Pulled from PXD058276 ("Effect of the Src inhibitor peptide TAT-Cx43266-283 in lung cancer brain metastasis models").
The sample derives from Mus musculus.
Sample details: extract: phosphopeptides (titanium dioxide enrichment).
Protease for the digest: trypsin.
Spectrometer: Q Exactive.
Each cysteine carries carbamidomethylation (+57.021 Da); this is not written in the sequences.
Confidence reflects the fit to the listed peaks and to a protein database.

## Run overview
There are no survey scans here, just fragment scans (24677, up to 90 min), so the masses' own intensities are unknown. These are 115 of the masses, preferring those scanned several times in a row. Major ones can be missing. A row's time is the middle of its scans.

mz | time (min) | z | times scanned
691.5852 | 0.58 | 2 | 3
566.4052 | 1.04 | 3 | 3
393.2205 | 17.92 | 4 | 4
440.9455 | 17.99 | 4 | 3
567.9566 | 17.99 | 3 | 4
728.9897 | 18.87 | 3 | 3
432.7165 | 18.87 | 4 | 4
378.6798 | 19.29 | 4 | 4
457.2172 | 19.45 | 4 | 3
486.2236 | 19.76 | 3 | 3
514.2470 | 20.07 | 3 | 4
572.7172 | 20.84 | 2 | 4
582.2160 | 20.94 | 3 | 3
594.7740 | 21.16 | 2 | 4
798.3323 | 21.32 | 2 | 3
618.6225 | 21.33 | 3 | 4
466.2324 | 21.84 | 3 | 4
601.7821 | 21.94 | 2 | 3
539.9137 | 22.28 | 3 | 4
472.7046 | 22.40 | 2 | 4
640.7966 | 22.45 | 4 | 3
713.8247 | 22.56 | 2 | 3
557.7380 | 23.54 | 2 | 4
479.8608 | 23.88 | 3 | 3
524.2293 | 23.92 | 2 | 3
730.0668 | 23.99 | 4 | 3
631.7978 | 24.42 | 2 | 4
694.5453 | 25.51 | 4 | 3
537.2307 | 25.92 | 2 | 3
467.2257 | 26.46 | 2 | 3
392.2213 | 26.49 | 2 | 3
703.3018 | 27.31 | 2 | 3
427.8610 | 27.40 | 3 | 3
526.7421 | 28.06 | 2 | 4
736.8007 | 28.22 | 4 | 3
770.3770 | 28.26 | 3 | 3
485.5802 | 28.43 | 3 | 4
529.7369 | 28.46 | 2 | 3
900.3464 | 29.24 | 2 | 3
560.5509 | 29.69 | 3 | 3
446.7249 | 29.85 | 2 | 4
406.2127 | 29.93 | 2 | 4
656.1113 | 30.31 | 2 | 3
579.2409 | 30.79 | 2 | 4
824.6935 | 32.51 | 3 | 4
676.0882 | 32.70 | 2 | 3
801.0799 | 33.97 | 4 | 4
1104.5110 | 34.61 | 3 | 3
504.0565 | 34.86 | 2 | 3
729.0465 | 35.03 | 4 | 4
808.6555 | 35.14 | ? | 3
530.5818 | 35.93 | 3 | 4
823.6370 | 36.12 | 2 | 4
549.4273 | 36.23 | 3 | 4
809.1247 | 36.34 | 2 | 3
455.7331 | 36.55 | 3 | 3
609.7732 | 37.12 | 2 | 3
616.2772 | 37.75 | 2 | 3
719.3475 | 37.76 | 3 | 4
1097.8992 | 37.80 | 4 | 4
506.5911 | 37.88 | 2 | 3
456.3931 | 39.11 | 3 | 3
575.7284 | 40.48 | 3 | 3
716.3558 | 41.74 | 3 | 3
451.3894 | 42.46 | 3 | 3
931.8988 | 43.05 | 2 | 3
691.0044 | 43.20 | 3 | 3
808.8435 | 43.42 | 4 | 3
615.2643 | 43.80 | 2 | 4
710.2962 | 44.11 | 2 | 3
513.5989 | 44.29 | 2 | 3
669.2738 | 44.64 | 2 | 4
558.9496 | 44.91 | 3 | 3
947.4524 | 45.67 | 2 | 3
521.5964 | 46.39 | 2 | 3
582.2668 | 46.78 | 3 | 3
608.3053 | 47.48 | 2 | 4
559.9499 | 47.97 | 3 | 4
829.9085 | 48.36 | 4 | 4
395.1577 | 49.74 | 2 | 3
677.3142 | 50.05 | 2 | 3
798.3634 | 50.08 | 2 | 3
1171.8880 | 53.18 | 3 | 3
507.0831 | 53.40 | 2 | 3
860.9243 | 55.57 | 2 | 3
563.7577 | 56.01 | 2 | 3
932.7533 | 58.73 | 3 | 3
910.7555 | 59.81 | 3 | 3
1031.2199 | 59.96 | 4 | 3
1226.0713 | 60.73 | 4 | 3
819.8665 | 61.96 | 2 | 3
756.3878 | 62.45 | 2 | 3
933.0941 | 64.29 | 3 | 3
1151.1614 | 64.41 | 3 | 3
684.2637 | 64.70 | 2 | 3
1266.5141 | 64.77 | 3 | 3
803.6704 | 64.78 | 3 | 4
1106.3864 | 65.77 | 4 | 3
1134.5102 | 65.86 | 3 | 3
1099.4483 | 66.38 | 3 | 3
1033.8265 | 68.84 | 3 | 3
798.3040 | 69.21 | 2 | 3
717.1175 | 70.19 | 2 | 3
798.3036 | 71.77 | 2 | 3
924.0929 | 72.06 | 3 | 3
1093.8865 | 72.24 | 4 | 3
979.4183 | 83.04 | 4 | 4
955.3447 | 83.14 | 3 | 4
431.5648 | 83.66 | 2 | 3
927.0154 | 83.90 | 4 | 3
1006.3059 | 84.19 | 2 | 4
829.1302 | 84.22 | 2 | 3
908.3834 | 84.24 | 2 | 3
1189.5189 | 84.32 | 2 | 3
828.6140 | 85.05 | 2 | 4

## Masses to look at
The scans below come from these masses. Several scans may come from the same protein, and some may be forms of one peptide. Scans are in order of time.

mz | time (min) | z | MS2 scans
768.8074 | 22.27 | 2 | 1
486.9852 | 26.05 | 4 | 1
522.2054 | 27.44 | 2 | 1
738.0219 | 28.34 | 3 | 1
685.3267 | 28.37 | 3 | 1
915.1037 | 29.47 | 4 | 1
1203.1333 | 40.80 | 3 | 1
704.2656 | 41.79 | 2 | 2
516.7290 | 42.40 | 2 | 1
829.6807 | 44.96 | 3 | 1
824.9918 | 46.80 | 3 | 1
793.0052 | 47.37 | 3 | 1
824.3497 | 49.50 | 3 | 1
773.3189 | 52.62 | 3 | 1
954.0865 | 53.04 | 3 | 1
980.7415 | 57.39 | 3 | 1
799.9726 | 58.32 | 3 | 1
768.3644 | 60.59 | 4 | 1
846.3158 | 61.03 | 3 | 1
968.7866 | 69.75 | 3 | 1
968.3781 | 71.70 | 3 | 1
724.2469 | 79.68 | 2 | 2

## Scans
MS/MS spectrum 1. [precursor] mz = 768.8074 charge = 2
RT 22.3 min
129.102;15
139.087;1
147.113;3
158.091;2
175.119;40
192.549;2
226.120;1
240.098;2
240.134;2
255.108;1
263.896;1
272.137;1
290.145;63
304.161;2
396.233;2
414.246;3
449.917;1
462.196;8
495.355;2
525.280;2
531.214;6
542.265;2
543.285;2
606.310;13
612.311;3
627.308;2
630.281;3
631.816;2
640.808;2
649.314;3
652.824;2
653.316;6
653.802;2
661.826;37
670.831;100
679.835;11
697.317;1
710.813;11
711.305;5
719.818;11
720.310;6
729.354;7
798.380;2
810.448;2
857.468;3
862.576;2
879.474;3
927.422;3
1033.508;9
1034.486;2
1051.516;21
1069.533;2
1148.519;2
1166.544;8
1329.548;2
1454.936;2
Proposed sequence: EKRES[+79.9663]VVS[+79.9663]GDDR (near certain)
Source protein: Microtubule-associated protein 1B (Map1b, P14873)
Peak annotations:
  290.145 y2
  175.119 y1
  719.818 prec-H3PO4 2+
  462.196 y4
  729.354 y7-H3PO4
  531.214 y5-H3PO4
  630.281 y6-H3PO4
  414.246 b3
  612.311 b5-H3PO4
  396.233 b3-H2O
  810.448 b7-H3PO4
  543.285 b4
  240.134 b2-H2O
  525.280 b4-H2O
  158.091 y1-NH3
  272.137 y2-H2O

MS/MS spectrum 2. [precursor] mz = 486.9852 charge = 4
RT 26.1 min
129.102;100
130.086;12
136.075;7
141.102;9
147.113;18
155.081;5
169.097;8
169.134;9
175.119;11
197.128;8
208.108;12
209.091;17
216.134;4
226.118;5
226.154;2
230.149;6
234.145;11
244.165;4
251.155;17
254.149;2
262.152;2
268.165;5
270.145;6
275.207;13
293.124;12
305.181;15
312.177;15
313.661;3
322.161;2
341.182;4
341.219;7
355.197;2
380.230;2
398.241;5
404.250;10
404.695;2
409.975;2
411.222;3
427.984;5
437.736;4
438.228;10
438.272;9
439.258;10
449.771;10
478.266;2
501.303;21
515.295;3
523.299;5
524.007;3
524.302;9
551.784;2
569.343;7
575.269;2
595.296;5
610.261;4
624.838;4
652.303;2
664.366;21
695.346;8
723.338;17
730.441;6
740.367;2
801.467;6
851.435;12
Proposed sequence: ADS[+79.9663]RES[+79.9663]LKPATKPVASK (near certain)
Source protein: Microtubule-associated protein 1B (Map1b, P14873)
Peak annotations:
  129.102 y1-H2O
  501.303 y5
  147.113 y1
  251.155 y5 2+
  305.181 y3
  130.086 y1-NH3
  234.145 y2
  449.771 y9 2+
  404.250 y4
  270.145 internal PAT
  730.441 y7
  398.241 internal KPAT
  268.165 internal PVA
  216.134 y2-H2O
  355.197 internal PVAS

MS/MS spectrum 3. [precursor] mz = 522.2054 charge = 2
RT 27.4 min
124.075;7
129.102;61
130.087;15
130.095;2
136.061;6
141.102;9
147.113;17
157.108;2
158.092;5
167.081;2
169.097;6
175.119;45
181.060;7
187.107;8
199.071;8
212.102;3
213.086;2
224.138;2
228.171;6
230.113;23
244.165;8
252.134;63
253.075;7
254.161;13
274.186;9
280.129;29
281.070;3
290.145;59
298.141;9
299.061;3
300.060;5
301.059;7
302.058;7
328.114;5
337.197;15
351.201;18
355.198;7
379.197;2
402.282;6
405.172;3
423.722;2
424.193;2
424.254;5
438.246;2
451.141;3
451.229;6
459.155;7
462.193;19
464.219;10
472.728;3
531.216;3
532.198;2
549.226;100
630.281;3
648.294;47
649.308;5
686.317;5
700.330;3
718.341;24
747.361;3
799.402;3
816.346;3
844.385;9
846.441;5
Against scan 1, this peptide measures about 493.20 Da lighter. Shared peaks include scan 1's y1, y2 and y4.
Proposed sequence: ES[+79.9663]VVSGDDR (near certain)
Source protein: Microtubule-associated protein 1B (Map1b, P14873)
Peak annotations:
  549.226 y5
  290.145 y2
  648.294 y6
  175.119 y1
  462.193 y4
  298.141 b3-H3PO4
  199.071 b2-H3PO4
  158.092 y1-NH3
  747.361 y7
  405.172 y3
  630.281 y6-H2O
  531.216 y5-H2O
  532.198 y5-NH3
  157.108 y1-H2O

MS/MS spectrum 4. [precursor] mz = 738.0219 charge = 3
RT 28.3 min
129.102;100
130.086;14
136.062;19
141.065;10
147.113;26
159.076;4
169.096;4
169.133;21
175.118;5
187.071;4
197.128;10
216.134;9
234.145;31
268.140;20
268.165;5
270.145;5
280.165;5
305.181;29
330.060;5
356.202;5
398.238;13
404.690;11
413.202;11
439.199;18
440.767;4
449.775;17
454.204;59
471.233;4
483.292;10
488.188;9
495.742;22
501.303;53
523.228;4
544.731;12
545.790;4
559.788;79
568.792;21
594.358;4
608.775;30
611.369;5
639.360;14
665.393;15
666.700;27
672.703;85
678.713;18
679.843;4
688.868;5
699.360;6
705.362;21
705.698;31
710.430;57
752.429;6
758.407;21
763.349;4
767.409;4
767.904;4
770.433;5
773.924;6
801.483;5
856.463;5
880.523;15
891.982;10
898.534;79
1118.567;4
Relative to scan 2, the neutral mass is about 267.13 Da heavier. The peaks in common include scan 2's y1, y2, y3, y5 and y9 2+.
Proposed sequence: [-17.0265]-QRADS[+79.9663]RES[+79.9663]LKPATKPVASK (near certain)
Source protein: Microtubule-associated protein 1B (Map1b, P14873)
Peak annotations:
  129.102 y1-H2O
  898.534 y9
  454.204 b4
  501.303 y5
  705.698 prec-H3PO4 3+ iso1
  234.145 y2
  608.775 b10-H3PO4 2+
  305.181 y3
  147.113 y1
  705.362 prec-H3PO4 3+
  268.140 b2
  449.775 y9 2+
  880.523 y9-H2O
  130.086 y1-NH3
  398.238 internal KPAT
  544.731 b9-H3PO4 2+
  404.690 b7-H3PO4 2+
  483.292 y5-H2O
  216.134 y2-H2O
  488.188 b8-H3PO4 2+
  268.165 internal PVA
  270.145 internal PAT
  801.483 y8
  523.228 b5-H3PO4
  440.767 y9-H2O 2+
  594.358 internal PATKPV

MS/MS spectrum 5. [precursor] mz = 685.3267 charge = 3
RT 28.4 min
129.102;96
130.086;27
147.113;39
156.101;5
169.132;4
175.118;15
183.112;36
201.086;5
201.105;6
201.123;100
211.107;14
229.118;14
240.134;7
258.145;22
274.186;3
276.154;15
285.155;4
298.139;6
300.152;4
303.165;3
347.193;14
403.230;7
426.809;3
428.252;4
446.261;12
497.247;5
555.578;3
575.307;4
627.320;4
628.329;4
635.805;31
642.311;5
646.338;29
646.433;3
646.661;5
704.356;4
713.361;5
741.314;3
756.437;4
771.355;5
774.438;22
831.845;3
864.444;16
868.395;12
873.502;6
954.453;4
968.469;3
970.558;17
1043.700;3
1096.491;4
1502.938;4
Proposed sequence: EVSSKEEQS[+79.9663]PVKAEVAEK (very likely)
Source protein: Microtubule-associated protein 1B (Map1b, P14873)
Peak annotations:
  201.123 a2
  129.102 y1-H2O
  147.113 y1
  646.338 y6
  130.086 y1-NH3
  774.438 y7
  258.145 y2-H2O
  970.558 y9
  864.444 y16-H3PO4 2+
  276.154 y2
  229.118 b2
  347.193 y3
  211.107 b2-H2O
  446.261 y4
  298.139 b3-H2O
  873.502 y8
  642.311 b6-H2O
  713.361 y13-H3PO4 2+
  771.355 b7-H2O
  201.086 internal AE
  628.329 y6-H2O
  428.252 y4-H2O
  575.307 y5
  285.155 internal SSK-H2O
  756.437 y7-H2O
  303.165 internal SSK

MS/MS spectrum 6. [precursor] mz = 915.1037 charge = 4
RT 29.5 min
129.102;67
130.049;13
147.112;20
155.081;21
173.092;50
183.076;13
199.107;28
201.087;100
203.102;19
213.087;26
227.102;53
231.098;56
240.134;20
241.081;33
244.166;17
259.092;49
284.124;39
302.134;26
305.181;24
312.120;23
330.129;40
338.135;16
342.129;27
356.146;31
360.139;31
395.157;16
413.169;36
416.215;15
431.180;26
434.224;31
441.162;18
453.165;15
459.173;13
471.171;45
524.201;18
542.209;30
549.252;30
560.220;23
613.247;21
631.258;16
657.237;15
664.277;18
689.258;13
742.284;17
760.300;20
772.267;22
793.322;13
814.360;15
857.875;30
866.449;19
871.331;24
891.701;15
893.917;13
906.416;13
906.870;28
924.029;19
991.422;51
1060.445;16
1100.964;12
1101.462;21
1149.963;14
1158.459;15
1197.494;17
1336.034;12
Proposed sequence: AETEEAEEPEEDGEDNASGSASKHS[+79.9663]PTEDDESAK (very likely)
Source protein: Microtubule-associated protein 1B (Map1b, P14873)
Peak annotations:
  201.087 b2
  129.102 y1-H2O
  231.098 internal ET
  227.102 internal EP
  991.422 y9
  173.092 a2
  259.092 internal EE
  471.171 internal PEED
  330.129 internal EEA
  284.124 b3-H2O
  413.169 b4-H2O
  241.081 internal EE-H2O
  434.224 y4
  360.139 internal ETE
  356.146 internal EEP
  542.209 b5-H2O
  857.875 y17-H3PO4 2+
  549.252 y5
  199.107 internal PT
  906.870 y17 2+
  342.129 internal ETE-H2O
  302.134 b3
  431.180 b4
  213.087 internal ET-H2O
  305.181 y3
  871.331 b8-H2O
  312.120 internal EEA-H2O
  560.220 b5
  613.247 b6-H2O
  1101.462 y22-H3PO4 2+ iso1
  760.300 b7
  147.112 y1
  203.102 internal ET-CO
  664.277 y6
  742.284 b7-H2O
  1197.494 y11-H3PO4
  338.135 internal EEP-H2O
  1060.445 y10-H3PO4
  631.258 b6
  814.360 y16-H3PO4 2+
  416.215 y4-H2O
  657.237 internal PEEDGE
  1149.963 y22 2+
  183.076 b2-H2O
  459.173 internal EEAE
  793.322 y7
  1100.964 y22-H3PO4 2+

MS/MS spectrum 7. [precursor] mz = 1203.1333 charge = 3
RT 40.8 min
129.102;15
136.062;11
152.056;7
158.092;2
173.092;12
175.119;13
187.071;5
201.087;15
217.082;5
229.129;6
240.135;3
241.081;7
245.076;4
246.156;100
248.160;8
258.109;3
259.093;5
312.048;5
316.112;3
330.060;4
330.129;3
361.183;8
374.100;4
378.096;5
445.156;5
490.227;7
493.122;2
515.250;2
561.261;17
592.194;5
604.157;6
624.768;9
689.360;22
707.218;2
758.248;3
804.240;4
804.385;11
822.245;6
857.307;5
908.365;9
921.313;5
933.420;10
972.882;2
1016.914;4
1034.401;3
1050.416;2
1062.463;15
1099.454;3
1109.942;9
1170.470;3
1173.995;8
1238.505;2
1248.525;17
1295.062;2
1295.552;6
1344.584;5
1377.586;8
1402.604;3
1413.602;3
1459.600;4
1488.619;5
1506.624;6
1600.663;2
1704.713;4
Proposed sequence: AEEDM[+15.9949]DDVLEKGEAEQS[+79.9663]EEEGEEEDKAEDAR (near certain)
Source protein: Microtubule-associated protein 1B (Map1b, P14873)
Peak annotations:
  246.156 y2
  689.360 y6
  561.261 y5
  1248.525 y11
  201.087 b2
  1062.463 y9
  175.119 y1
  173.092 a2
  804.385 y7
  933.420 y8
  1109.942 y20-H3PO4 2+
  624.768 y11 2+
  1377.586 y12
  361.183 y3
  1173.995 y21-H3PO4 2+
  490.227 y4
  241.081 internal EE-H2O
  1506.624 y13
  229.129 y2-NH3
  1295.552 y23-H3PO4 2+ iso1
  822.245 b7
  259.093 internal EE
  592.194 b5
  445.156 b4
  378.096 internal DM[+15.9949]D
  921.313 b8
  1344.584 y24-H3PO4 2+
  187.071 internal GE
  217.082 internal ED-CO
  1488.619 y13-H2O
  1459.600 b13-H2O
  245.076 internal ED
  1016.914 y18-H3PO4 2+
  804.240 b7-H2O
  316.112 internal EEG
  1034.401 b9
  1413.602 b13-CH4SO
  758.248 b7-CH4SO
  258.109 internal EQ
  330.129 b3
  1170.470 prec-H3PO4 3+
  493.122 internal DM[+15.9949]DD
  707.218 b6
  1295.062 y23-H3PO4 2+
  1238.505 y22-H3PO4 2+
  158.092 y1-NH3

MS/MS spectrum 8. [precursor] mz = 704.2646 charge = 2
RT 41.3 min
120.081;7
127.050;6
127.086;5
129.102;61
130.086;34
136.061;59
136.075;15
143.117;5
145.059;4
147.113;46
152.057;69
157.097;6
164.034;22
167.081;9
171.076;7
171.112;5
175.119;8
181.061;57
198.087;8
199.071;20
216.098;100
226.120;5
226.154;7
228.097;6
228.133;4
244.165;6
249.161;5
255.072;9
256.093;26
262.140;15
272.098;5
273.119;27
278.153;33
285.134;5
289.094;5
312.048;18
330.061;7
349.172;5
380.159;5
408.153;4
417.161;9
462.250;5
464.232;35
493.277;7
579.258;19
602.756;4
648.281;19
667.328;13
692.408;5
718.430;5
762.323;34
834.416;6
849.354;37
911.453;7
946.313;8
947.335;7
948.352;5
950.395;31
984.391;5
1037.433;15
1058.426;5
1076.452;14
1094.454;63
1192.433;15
Proposed sequence: SQGSTSNS[+79.9663]DWMK (very likely)
Source protein: Microtubule-associated protein 1B (Map1b, P14873)
Peak annotations:
  216.098 b2
  1094.454 y10-H3PO4
  129.102 y1-H2O
  147.113 y1
  849.354 y7-H3PO4
  464.232 y3
  130.086 y1-NH3
  762.323 y6-H3PO4
  278.153 y2
  950.395 y8-H3PO4
  273.119 b3
  256.093 b3-NH3
  199.071 b2-NH3
  579.258 y4
  648.281 y5-H3PO4
  1192.433 y10
  1037.433 y9-H3PO4
  198.087 b2-H2O
  947.335 y7
  127.050 internal GS-H2O
  145.059 internal GS

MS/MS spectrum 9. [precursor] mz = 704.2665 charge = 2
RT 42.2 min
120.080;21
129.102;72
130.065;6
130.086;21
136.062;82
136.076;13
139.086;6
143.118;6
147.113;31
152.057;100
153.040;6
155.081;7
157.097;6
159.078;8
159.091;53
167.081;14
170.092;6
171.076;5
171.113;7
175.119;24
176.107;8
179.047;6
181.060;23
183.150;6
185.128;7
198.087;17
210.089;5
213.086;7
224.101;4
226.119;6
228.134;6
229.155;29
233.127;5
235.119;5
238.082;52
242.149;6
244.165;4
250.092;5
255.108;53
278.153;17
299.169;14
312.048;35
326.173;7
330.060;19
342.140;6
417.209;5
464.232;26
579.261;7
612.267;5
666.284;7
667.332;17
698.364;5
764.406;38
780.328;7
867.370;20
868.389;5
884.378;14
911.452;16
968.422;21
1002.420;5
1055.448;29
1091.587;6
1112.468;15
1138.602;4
Same precursor as scan 8. A modification may sit on another residue here, which would move the fragments between the two sites. The peaks in common include scan 8's y1, y2, y3 and y4.
Proposed sequence: S[+79.9663]QGSTSNSDWMK (near certain)
Source protein: Microtubule-associated protein 1B (Map1b, P14873)
Peak annotations:
  129.102 y1-H2O
  159.091 immonium W
  255.108 b3-H3PO4
  147.113 y1
  1055.448 y9
  464.232 y3
  968.422 y8
  130.086 y1-NH3
  867.370 y7
  198.087 b2-H3PO4
  278.153 y2
  1112.468 y10
  666.284 y5
  780.328 y6
  579.261 y4
  342.140 b4-H3PO4

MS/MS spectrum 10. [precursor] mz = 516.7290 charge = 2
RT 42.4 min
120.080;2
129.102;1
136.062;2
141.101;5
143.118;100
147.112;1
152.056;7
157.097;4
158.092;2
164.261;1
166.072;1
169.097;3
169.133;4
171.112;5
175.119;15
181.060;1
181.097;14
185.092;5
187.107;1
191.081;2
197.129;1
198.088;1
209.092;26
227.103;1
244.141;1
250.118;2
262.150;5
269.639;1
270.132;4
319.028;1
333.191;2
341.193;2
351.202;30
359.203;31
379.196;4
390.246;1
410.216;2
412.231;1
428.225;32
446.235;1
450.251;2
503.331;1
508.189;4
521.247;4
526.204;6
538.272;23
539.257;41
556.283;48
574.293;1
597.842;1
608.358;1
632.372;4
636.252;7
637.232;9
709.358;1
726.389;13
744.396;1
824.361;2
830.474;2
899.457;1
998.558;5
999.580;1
Proposed sequence: [-17.0265]-QPGIQS[+79.9663]PSR (near certain)
Source protein: Microtubule-associated protein 1B (Map1b, P14873)
Peak annotations:
  143.118 internal GI-CO
  556.283 y5-H3PO4
  428.225 y4-H3PO4
  359.203 y3
  351.202 a4
  209.092 b2
  175.119 y1
  181.097 a2
  726.389 y7-H3PO4
  637.232 y5-NH3
  636.252 y5-H2O
  526.204 y4
  171.112 internal GI
  262.150 y2
  185.092 internal PS
  379.196 b4
  508.189 y4-H2O
  157.097 internal PS-CO
  824.361 y7
  191.081 b2-H2O
  158.092 y1-NH3
  341.193 y3-H2O
  244.141 y2-H2O

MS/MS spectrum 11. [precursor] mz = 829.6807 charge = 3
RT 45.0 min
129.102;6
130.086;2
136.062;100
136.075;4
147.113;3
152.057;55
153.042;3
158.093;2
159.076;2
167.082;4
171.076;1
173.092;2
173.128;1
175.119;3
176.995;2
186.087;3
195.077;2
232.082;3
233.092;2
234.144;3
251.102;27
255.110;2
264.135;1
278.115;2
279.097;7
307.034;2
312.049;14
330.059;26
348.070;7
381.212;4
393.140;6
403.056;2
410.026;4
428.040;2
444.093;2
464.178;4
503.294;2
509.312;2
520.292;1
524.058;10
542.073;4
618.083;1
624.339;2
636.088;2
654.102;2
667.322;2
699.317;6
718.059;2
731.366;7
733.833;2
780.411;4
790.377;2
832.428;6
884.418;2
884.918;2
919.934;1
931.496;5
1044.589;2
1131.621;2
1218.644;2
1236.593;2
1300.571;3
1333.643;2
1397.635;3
Proposed sequence: DYNASASTIS[+79.9663]PPSSM[+15.9949]EEDKFSK (near certain)
Source protein: Microtubule-associated protein 1B (Map1b, P14873)
Peak annotations:
  251.102 a2
  279.097 b2
  393.140 b3
  129.102 y1-H2O
  699.317 y12 2+
  464.178 b4
  136.075 immonium Y
  381.212 y3
  234.144 y2
  1397.635 y12
  1300.571 y11
  147.113 y1
  884.918 y16-H3PO4 2+ iso1
  509.312 y4
  733.833 y13-H3PO4 2+
  624.339 y5
  790.377 y14-H3PO4 2+
  130.086 y1-NH3
  884.418 y16-H3PO4 2+
  667.322 y12-CH4SO 2+
  919.934 y17-H3PO4 2+

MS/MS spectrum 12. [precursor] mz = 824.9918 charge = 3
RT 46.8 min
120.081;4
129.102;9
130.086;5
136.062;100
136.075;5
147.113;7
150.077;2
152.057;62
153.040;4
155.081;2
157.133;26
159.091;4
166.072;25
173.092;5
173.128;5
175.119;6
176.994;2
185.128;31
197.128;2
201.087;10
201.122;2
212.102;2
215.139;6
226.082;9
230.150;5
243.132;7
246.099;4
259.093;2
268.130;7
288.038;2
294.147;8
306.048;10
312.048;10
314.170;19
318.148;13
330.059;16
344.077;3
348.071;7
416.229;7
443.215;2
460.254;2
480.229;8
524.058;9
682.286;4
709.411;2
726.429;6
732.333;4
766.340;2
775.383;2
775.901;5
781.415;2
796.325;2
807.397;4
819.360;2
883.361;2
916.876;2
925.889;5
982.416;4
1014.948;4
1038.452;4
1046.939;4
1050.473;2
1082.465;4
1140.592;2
Proposed sequence: IAELEEERS[+79.9663]QGS[+79.9663]TSNSDWM[+15.9949]K (toss-up); alternatively IAELEEERSQGS[+79.9663]T[+79.9663]SNSDWM[+15.9949]K (long shot); alternatively IAELEEERS[+79.9663]QGST[+79.9663]SNSDWM[+15.9949]K (long shot)
Source protein: Microtubule-associated protein 1B (Map1b, P14873), if the peptide is right
Peak annotations (top candidate):
  185.128 b2
  157.133 a2
  314.170 b3
  129.102 y1-H2O
  480.229 y3
  294.147 y2
  147.113 y1
  416.229 y3-CH4SO
  230.150 y2-CH4SO
  130.086 y1-NH3
  732.333 y6-CH4SO
  682.286 y5
  159.091 immonium W
  883.361 y7
  819.360 y7-CH4SO
  796.325 y6
  443.215 internal AELE

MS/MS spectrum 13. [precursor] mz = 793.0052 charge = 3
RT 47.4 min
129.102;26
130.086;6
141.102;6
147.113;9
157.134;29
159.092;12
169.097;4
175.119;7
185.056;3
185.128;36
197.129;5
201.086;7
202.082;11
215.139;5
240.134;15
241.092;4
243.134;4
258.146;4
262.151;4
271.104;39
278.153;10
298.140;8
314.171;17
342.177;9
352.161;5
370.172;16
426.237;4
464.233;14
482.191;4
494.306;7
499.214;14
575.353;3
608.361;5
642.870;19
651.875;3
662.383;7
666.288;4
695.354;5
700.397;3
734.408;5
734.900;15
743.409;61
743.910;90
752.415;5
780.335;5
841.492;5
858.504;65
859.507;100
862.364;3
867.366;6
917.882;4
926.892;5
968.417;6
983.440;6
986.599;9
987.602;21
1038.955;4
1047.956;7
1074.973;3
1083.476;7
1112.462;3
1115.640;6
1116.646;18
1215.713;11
Compared with scan 9, this peptide measures about 969.48 Da heavier. The peaks in common include that scan's y1, y2, y3, y5, y6, y7, y8 and y10.
Proposed sequence: IAELEEERS[+79.9663]QGSTSNSDWMK (likely); alternatively IAELEEERSQGS[+79.9663]TSNSDWMK (long shot)
Source protein: Microtubule-associated protein 1B (Map1b, P14873)
Peak annotations (top candidate):
  185.128 b2
  157.134 a2
  129.102 y1-H2O
  314.171 b3
  464.233 y3
  159.092 immonium W
  278.153 y2
  147.113 y1
  1047.956 y18-H3PO4 2+
  1083.476 y19-H3PO4 2+
  130.086 y1-NH3
  968.417 y8
  867.366 y7
  983.440 y17-H3PO4 2+
  780.335 y6
  926.892 y16-H3PO4 2+
  666.288 y5
  862.364 y15-H3PO4 2+
  1112.462 y10

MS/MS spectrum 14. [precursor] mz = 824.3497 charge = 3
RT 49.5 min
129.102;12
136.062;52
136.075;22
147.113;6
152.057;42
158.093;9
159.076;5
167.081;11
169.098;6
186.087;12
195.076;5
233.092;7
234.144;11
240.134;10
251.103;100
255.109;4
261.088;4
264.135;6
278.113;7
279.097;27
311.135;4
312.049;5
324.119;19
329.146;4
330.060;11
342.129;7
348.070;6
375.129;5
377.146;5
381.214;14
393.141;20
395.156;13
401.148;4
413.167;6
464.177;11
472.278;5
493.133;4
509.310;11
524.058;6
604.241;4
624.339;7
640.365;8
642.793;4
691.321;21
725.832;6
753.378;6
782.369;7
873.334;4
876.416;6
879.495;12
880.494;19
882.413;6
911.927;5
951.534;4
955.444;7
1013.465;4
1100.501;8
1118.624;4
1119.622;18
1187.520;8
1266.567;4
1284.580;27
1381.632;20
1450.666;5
Relative to scan 11, this peptide measures about 15.99 Da lighter. Recurring here: scan 11's b2, b3, b4, y1, y2, y3, y4 and y5. Moved by the same mass, divided by the ion's charge: that scan's y11 to 1284.580, y12 to 1381.632, y12 2+ to 691.321.
Proposed sequence: DYNASASTIS[+79.9663]PPSSMEEDKFSK (near certain)
Source protein: Microtubule-associated protein 1B (Map1b, P14873)
Peak annotations:
  251.103 a2
  279.097 b2
  1284.580 y11
  136.075 immonium Y
  691.321 y12 2+
  393.141 b3
  1381.632 y12
  381.214 y3
  186.087 internal NA
  129.102 y1-H2O
  464.177 b4
  234.144 y2
  509.310 y4
  158.093 internal NA-CO
  1187.520 y10
  1100.501 y9
  955.444 y18-H3PO4 2+
  278.113 internal YN
  782.369 y14-H3PO4 2+
  624.339 y5
  876.416 y16-H3PO4 2+
  882.413 y7
  725.832 y13-H3PO4 2+
  753.378 y6
  147.113 y1
  911.927 y17-H3PO4 2+
  375.129 b3-H2O
  159.076 internal AS
  1450.666 y13-H3PO4
  261.088 b2-H2O
  1013.465 y8
  604.241 b6-H2O
  1266.567 y11-H2O
  642.793 y11 2+

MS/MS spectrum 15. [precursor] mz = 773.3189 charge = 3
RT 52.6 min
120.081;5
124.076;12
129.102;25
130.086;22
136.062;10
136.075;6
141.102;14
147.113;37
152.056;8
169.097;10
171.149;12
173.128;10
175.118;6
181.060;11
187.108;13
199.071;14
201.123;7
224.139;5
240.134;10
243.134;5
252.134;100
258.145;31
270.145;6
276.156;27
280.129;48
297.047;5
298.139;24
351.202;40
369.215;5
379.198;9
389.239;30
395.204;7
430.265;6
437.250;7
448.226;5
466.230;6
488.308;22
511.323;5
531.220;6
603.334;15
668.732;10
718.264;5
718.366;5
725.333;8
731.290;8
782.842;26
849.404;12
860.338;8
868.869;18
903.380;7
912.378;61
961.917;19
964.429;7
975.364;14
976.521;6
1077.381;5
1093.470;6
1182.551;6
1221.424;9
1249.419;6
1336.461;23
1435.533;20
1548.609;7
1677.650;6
Proposed sequence: ES[+79.9663]VVSGDDRAEEDMDDVLEK (near certain)
Source protein: Microtubule-associated protein 1B (Map1b, P14873)
Peak annotations:
  912.378 y16 2+
  147.113 y1
  258.145 y2-H2O
  389.239 y3
  276.156 y2
  782.842 y13 2+
  129.102 y1-H2O
  298.139 b3-H3PO4
  488.308 y4
  130.086 y1-NH3
  961.917 y17 2+
  868.869 y15 2+
  603.334 y5
  199.071 b2-H3PO4
  187.108 internal VS
  849.404 y7
  169.097 internal VS-H2O
  725.333 y12 2+
  903.380 y16-H2O 2+
  964.429 y8
  1093.470 y9
  243.134 internal LE
  297.047 b2
  718.366 y6

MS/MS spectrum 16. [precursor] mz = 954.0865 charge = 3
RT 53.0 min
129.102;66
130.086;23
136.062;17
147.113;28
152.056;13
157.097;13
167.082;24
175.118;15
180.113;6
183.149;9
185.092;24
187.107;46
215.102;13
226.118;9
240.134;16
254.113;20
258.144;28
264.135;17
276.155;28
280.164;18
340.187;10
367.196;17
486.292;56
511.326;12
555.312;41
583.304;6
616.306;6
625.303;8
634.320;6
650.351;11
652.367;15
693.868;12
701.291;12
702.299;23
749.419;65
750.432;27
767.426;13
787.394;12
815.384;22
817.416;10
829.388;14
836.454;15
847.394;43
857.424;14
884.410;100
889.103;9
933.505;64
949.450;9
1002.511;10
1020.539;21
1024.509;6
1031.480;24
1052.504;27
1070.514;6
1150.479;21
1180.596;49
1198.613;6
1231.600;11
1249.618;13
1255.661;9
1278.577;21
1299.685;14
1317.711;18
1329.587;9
Proposed sequence: DVSDERLS[+79.9663]PAKSPS[+79.9663]LSPSPPS[+79.9663]PIEK (toss-up); alternatively DVSDERLS[+79.9663]PAKS[+79.9663]PSLSPSPPS[+79.9663]PIEK (long shot); alternatively DVSDERLS[+79.9663]PAKSPSLS[+79.9663]PSPPS[+79.9663]PIEK (long shot)
Source protein: Microtubule-associated protein 1B (Map1b, P14873)
Peak annotations (top candidate):
  884.410 b8-H3PO4
  129.102 y1-H2O
  749.419 y7-H3PO4
  933.505 y9-H3PO4
  486.292 y4
  1180.596 b11-H3PO4
  187.107 a2
  847.394 y7
  555.312 y5-H3PO4
  276.155 y2
  147.113 y1
  258.144 y2-H2O
  1052.504 b10-H3PO4
  167.082 internal SP-H2O
  1031.480 y9
  185.092 internal SP
  130.086 y1-NH3
  702.299 b6
  815.384 b7
  1150.479 b10
  1020.539 y10-H3PO4
  1278.577 b11
  836.454 y8-H3PO4
  652.367 y6-H3PO4
  829.388 y7-H2O
  215.102 b2
  157.097 internal SP-CO
  787.394 a7
  701.291 internal PPS[+79.9663]PIE
  1231.600 y11
  340.187 internal PIE
  634.320 b12-H3PO4 2+
  616.306 y11 2+

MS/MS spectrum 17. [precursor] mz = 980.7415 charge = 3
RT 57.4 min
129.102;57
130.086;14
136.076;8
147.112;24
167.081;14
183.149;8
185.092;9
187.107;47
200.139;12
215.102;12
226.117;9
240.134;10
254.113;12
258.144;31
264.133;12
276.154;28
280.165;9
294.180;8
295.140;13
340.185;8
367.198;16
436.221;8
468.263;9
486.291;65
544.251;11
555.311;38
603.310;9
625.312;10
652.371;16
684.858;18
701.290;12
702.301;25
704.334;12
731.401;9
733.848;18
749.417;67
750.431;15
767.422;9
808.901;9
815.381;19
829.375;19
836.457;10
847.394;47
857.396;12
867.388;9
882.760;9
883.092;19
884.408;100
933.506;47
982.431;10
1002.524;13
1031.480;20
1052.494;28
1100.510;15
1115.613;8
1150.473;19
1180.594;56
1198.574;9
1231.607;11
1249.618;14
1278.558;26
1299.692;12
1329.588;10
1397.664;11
Proposed sequence: DVSDERLS[+79.9663]PAKS[+79.9663]PSLS[+79.9663]PSPPS[+79.9663]PIEK (very likely); alternatively DVSDERLS[+79.9663]PAKSPS[+79.9663]LS[+79.9663]PSPPS[+79.9663]PIEK (long shot)
Source protein: Microtubule-associated protein 1B (Map1b, P14873)
Peak annotations (top candidate):
  884.408 b8-H3PO4
  749.417 y7-H3PO4
  486.291 y4
  129.102 y1-H2O
  1180.594 b11-H3PO4
  933.506 y9-H3PO4
  847.394 y7
  187.107 a2
  555.311 y5-H3PO4
  258.144 y2-H2O
  1052.494 b10-H3PO4
  276.154 y2
  1278.558 b11
  702.301 b6
  147.112 y1
  1031.480 y9
  815.381 b7
  829.375 y7-H2O
  1150.473 b10
  652.371 y6-H3PO4
  1100.510 y10-H3PO4
  167.081 internal PS-H2O
  130.086 y1-NH3
  701.290 internal PPS[+79.9663]PIE
  200.139 internal AK
  215.102 b2
  1397.664 y13-H3PO4
  836.457 y8-H3PO4
  185.092 internal PS
  340.185 internal PIE

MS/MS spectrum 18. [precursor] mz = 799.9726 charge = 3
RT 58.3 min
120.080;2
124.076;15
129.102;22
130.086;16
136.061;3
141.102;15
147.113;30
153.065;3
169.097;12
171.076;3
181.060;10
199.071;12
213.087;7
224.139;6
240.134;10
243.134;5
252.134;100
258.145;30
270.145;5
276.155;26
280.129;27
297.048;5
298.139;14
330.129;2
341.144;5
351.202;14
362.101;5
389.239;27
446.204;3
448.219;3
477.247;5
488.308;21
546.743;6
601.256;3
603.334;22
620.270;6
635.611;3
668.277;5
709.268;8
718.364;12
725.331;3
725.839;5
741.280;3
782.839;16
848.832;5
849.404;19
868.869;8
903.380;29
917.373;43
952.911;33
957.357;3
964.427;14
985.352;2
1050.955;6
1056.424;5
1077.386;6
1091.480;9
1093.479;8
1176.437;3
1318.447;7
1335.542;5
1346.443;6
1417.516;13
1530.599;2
Compared with scan 15, this peptide measures about 79.96 Da heavier. Recurring here: that scan's y5, y6, y7, y8, y9, y12 2+, y13 2+ and y15 2+.
Proposed sequence: ES[+79.9663]VVS[+79.9663]GDDRAEEDMDDVLEK (near certain)
Source protein: Microtubule-associated protein 1B (Map1b, P14873)
Peak annotations:
  952.911 y17-H3PO4 2+
  147.113 y1
  258.145 y2-H2O
  903.380 y16-H3PO4 2+
  389.239 y3
  276.155 y2
  603.334 y5
  129.102 y1-H2O
  488.308 y4
  849.404 y7
  130.086 y1-NH3
  782.839 y13 2+
  964.427 y8
  298.139 b3-H3PO4
  199.071 b2-H3PO4
  718.364 y6
  1093.479 y9
  868.869 y15 2+
  243.134 internal LE
  297.048 b2
  362.101 internal DMD
  725.839 y12 2+ iso1
  725.331 y12 2+
  330.129 internal AEE

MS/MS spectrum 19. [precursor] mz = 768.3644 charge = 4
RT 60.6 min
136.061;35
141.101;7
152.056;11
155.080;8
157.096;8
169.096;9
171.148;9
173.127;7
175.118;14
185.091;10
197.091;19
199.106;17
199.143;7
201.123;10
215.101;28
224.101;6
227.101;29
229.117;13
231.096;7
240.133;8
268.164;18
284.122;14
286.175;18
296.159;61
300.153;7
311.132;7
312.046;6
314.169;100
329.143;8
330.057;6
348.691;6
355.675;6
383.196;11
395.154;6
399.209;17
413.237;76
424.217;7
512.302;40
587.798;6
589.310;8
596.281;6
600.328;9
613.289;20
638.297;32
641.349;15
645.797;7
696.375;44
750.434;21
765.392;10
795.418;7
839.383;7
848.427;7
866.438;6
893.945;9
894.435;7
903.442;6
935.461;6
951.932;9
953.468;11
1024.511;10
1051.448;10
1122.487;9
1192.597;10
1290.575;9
Proposed sequence: [+42.0106]-ATVVVEATEPEPSGSIGNPAASTS[+79.9663]PSLSHR (very likely)
Source protein: Microtubule-associated protein 1B (Map1b, P14873)
Peak annotations:
  314.169 b3
  413.237 b4
  296.159 b3-H2O
  696.375 y6
  512.302 b5
  227.101 internal EP
  215.101 b2
  197.091 b2-H2O
  286.175 a3
  399.209 y3
  199.106 internal EP-CO
  641.349 b6
  175.118 y1
  229.117 internal VE
  953.468 y9-H3PO4
  1051.448 y9
  201.123 internal TV
  1192.597 y12-H3PO4
  185.091 internal PS
  1024.511 y10-H3PO4
  765.392 y7-H3PO4
  1290.575 y12
  1122.487 y10
  169.096 internal PA
  171.148 internal VV-CO
  951.932 y19 2+
  329.143 internal PSGS
  240.133 internal PAA
  157.096 internal PS-CO
  199.143 internal VV
  645.797 y12 2+
  300.153 internal VEA
  173.127 internal TV-CO
  795.418 b8-H2O
  141.101 internal PA-CO
  231.096 internal TE
  348.691 y6 2+
  866.438 y8-H3PO4

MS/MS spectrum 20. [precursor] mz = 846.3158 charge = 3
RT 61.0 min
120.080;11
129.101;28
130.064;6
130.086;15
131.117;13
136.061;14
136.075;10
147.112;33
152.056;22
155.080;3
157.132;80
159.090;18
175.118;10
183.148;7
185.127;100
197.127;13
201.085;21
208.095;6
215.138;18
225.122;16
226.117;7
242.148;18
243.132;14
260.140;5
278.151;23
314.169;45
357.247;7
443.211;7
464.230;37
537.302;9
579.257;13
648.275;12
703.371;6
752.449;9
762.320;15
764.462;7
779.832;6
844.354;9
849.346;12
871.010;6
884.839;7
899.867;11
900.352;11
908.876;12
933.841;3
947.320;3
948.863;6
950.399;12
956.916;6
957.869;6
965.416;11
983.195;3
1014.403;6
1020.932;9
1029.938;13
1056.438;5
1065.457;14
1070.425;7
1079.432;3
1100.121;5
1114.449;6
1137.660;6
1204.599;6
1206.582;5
Against scan 9, the neutral mass is about 1129.41 Da heavier. Shared peaks include that scan's y1, y2, y3 and y4.
Proposed sequence: IAELEEERS[+79.9663]QGS[+79.9663]TSNS[+79.9663]DWMK (likely); alternatively IAELEEERS[+79.9663]QGS[+79.9663]TS[+79.9663]NSDWMK (long shot)
Source protein: Microtubule-associated protein 1B (Map1b, P14873)
Peak annotations (top candidate):
  185.127 b2
  157.132 a2
  314.169 b3
  464.230 y3
  147.112 y1
  129.101 y1-H2O
  278.151 y2
  201.085 internal AE
  159.090 immonium W
  215.138 internal EL-CO
  225.122 internal EL-H2O
  130.086 y1-NH3
  762.320 y6-H3PO4
  243.132 internal EL
  579.257 y4
  950.399 y8-H3PO4
  648.275 y5-H3PO4
  849.346 y7-H3PO4
  443.211 internal AELE
  260.140 y2-H2O
  947.320 y7

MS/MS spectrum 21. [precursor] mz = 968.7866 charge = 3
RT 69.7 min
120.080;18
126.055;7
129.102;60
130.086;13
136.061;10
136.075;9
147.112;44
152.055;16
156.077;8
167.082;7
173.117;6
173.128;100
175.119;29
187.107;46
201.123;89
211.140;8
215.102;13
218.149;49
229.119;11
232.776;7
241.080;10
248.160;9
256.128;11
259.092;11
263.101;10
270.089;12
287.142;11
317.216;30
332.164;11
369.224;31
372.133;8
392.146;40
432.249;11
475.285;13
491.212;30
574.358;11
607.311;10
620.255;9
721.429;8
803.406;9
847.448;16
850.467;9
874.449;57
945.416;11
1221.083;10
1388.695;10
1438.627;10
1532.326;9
Proposed sequence: SLMSS[+79.9663]PEDLTKDFEELKAEEIDVAK (likely); alternatively SLMS[+79.9663]SPEDLTKDFEELKAEEIDVAK (long shot); alternatively SLMSSPEDLT[+79.9663]KDFEELKAEEIDVAK (long shot)
Source protein: Microtubule-associated protein 1B (Map1b, P14873)
Peak annotations (top candidate):
  173.128 a2
  201.123 b2
  129.102 y1-H2O
  874.449 y8
  218.149 y2
  187.107 internal DV-CO
  147.112 y1
  392.146 internal DFE
  317.216 y3
  120.080 immonium F
  215.102 internal DV
  130.086 y1-NH3
  432.249 y4
  259.092 internal EE
  332.164 b3
  229.119 internal DL
  241.080 internal EE-H2O
  263.101 internal DF
  803.406 y7

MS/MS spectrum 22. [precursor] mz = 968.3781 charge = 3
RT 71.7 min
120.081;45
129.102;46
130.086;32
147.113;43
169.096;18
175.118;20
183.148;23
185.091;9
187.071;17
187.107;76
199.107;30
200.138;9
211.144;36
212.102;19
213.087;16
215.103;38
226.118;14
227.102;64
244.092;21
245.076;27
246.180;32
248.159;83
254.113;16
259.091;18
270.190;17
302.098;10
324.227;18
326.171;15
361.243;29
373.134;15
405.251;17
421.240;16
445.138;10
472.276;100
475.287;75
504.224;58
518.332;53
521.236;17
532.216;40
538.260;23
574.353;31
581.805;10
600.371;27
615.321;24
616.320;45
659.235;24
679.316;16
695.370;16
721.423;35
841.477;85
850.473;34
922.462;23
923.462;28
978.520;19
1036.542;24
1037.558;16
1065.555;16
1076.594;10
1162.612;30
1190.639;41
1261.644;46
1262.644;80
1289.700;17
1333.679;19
Proposed sequence: DVMS[+79.9663]DETNNEETES[+79.9663]PSQEFVNITK (toss-up); alternatively DVMSDETNNEET[+79.9663]ES[+79.9663]PSQEFVNITK (long shot); alternatively DVMSDET[+79.9663]NNEETES[+79.9663]PSQEFVNITK (long shot)
Source protein: Microtubule-associated protein 1B (Map1b, P14873)
Peak annotations (top candidate):
  248.159 y2
  187.107 a2
  475.287 y4
  129.102 y1-H2O
  616.320 y11-H3PO4 2+
  120.081 immonium F
  147.113 y1
  215.103 b2
  721.423 y6
  850.473 y7
  130.086 y1-NH3
  574.353 y5
  1162.612 y10
  361.243 y3
  659.235 b6-H3PO4
  978.520 y8
  1065.555 y9
  373.134 internal NEE
  581.805 y10 2+

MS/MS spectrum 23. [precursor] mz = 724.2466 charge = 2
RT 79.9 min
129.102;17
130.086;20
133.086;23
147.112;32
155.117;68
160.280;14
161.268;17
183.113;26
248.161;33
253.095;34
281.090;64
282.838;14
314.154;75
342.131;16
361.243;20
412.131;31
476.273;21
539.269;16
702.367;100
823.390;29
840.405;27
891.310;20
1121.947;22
Proposed sequence: S[+79.9663]LMS[+79.9663]S[+79.9663]PEDLTK (very likely)
Source protein: Microtubule-associated protein 1B (Map1b, P14873)
Peak annotations:
  702.367 y6
  314.154 b3-H3PO4
  281.090 b2
  253.095 a2
  248.161 y2
  147.112 y1
  412.131 b3
  183.113 b2-H3PO4
  476.273 y4
  361.243 y3
  130.086 y1-NH3
  129.102 y1-H2O
  342.131 internal PED

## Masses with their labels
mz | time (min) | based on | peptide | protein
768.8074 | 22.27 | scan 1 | EKRES[+79.9663]VVS[+79.9663]GDDR | Map1b
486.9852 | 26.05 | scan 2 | ADS[+79.9663]RES[+79.9663]LKPATKPVASK | Map1b
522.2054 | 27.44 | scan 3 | ES[+79.9663]VVSGDDR | Map1b
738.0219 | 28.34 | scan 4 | [-17.0265]-QRADS[+79.9663]RES[+79.9663]LKPATKPVASK | Map1b
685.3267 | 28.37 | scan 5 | EVSSKEEQS[+79.9663]PVKAEVAEK | Map1b
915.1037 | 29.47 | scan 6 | AETEEAEEPEEDGEDNASGSASKHS[+79.9663]PTEDDESAK | Map1b
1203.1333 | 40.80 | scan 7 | AEEDM[+15.9949]DDVLEKGEAEQS[+79.9663]EEEGEEEDKAEDAR | Map1b
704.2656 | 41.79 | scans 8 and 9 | S[+79.9663]QGSTSNSDWMK | Map1b
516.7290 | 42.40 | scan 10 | [-17.0265]-QPGIQS[+79.9663]PSR | Map1b
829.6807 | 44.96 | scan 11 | DYNASASTIS[+79.9663]PPSSM[+15.9949]EEDKFSK | Map1b
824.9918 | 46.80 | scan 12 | IAELEEERS[+79.9663]QGS[+79.9663]TSNSDWM[+15.9949]K (only a guess) | Map1b, if the peptide is right
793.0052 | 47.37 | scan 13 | IAELEEERS[+79.9663]QGSTSNSDWMK (site uncertain) | Map1b
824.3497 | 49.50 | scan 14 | DYNASASTIS[+79.9663]PPSSMEEDKFSK | Map1b
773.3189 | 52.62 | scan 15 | ES[+79.9663]VVSGDDRAEEDMDDVLEK | Map1b
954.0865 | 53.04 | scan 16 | DVSDERLS[+79.9663]PAKSPS[+79.9663]LSPSPPS[+79.9663]PIEK (site uncertain) | Map1b
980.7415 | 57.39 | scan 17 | DVSDERLS[+79.9663]PAKS[+79.9663]PSLS[+79.9663]PSPPS[+79.9663]PIEK (site uncertain) | Map1b
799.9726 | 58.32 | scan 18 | ES[+79.9663]VVS[+79.9663]GDDRAEEDMDDVLEK | Map1b
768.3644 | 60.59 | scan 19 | [+42.0106]-ATVVVEATEPEPSGSIGNPAASTS[+79.9663]PSLSHR | Map1b
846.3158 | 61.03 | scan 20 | IAELEEERS[+79.9663]QGS[+79.9663]TSNS[+79.9663]DWMK (site uncertain) | Map1b
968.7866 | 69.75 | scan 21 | SLMSS[+79.9663]PEDLTKDFEELKAEEIDVAK (site uncertain) | Map1b
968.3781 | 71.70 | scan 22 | DVMS[+79.9663]DETNNEETES[+79.9663]PSQEFVNITK (site uncertain) | Map1b
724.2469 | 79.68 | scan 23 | S[+79.9663]LMS[+79.9663]S[+79.9663]PEDLTK | Map1b

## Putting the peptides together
- Scans 1, 2, 3, 4, 5, 6, 7, 8, 9, 10, 11, 13, 14, 15, 16, 17, 18, 19, 20, 21, 22 and 23: 17 peptides of Microtubule-associated protein 1B (Map1b, P14873). These scans cover residues 2-31, 328-347, 537-555, 606-623, 825-849, 943-976, 985-1027, 1068-1076, 1138-1161, 1195-1216 and 1240-1264 of its 2464 residues. Scan 12 may belong here too.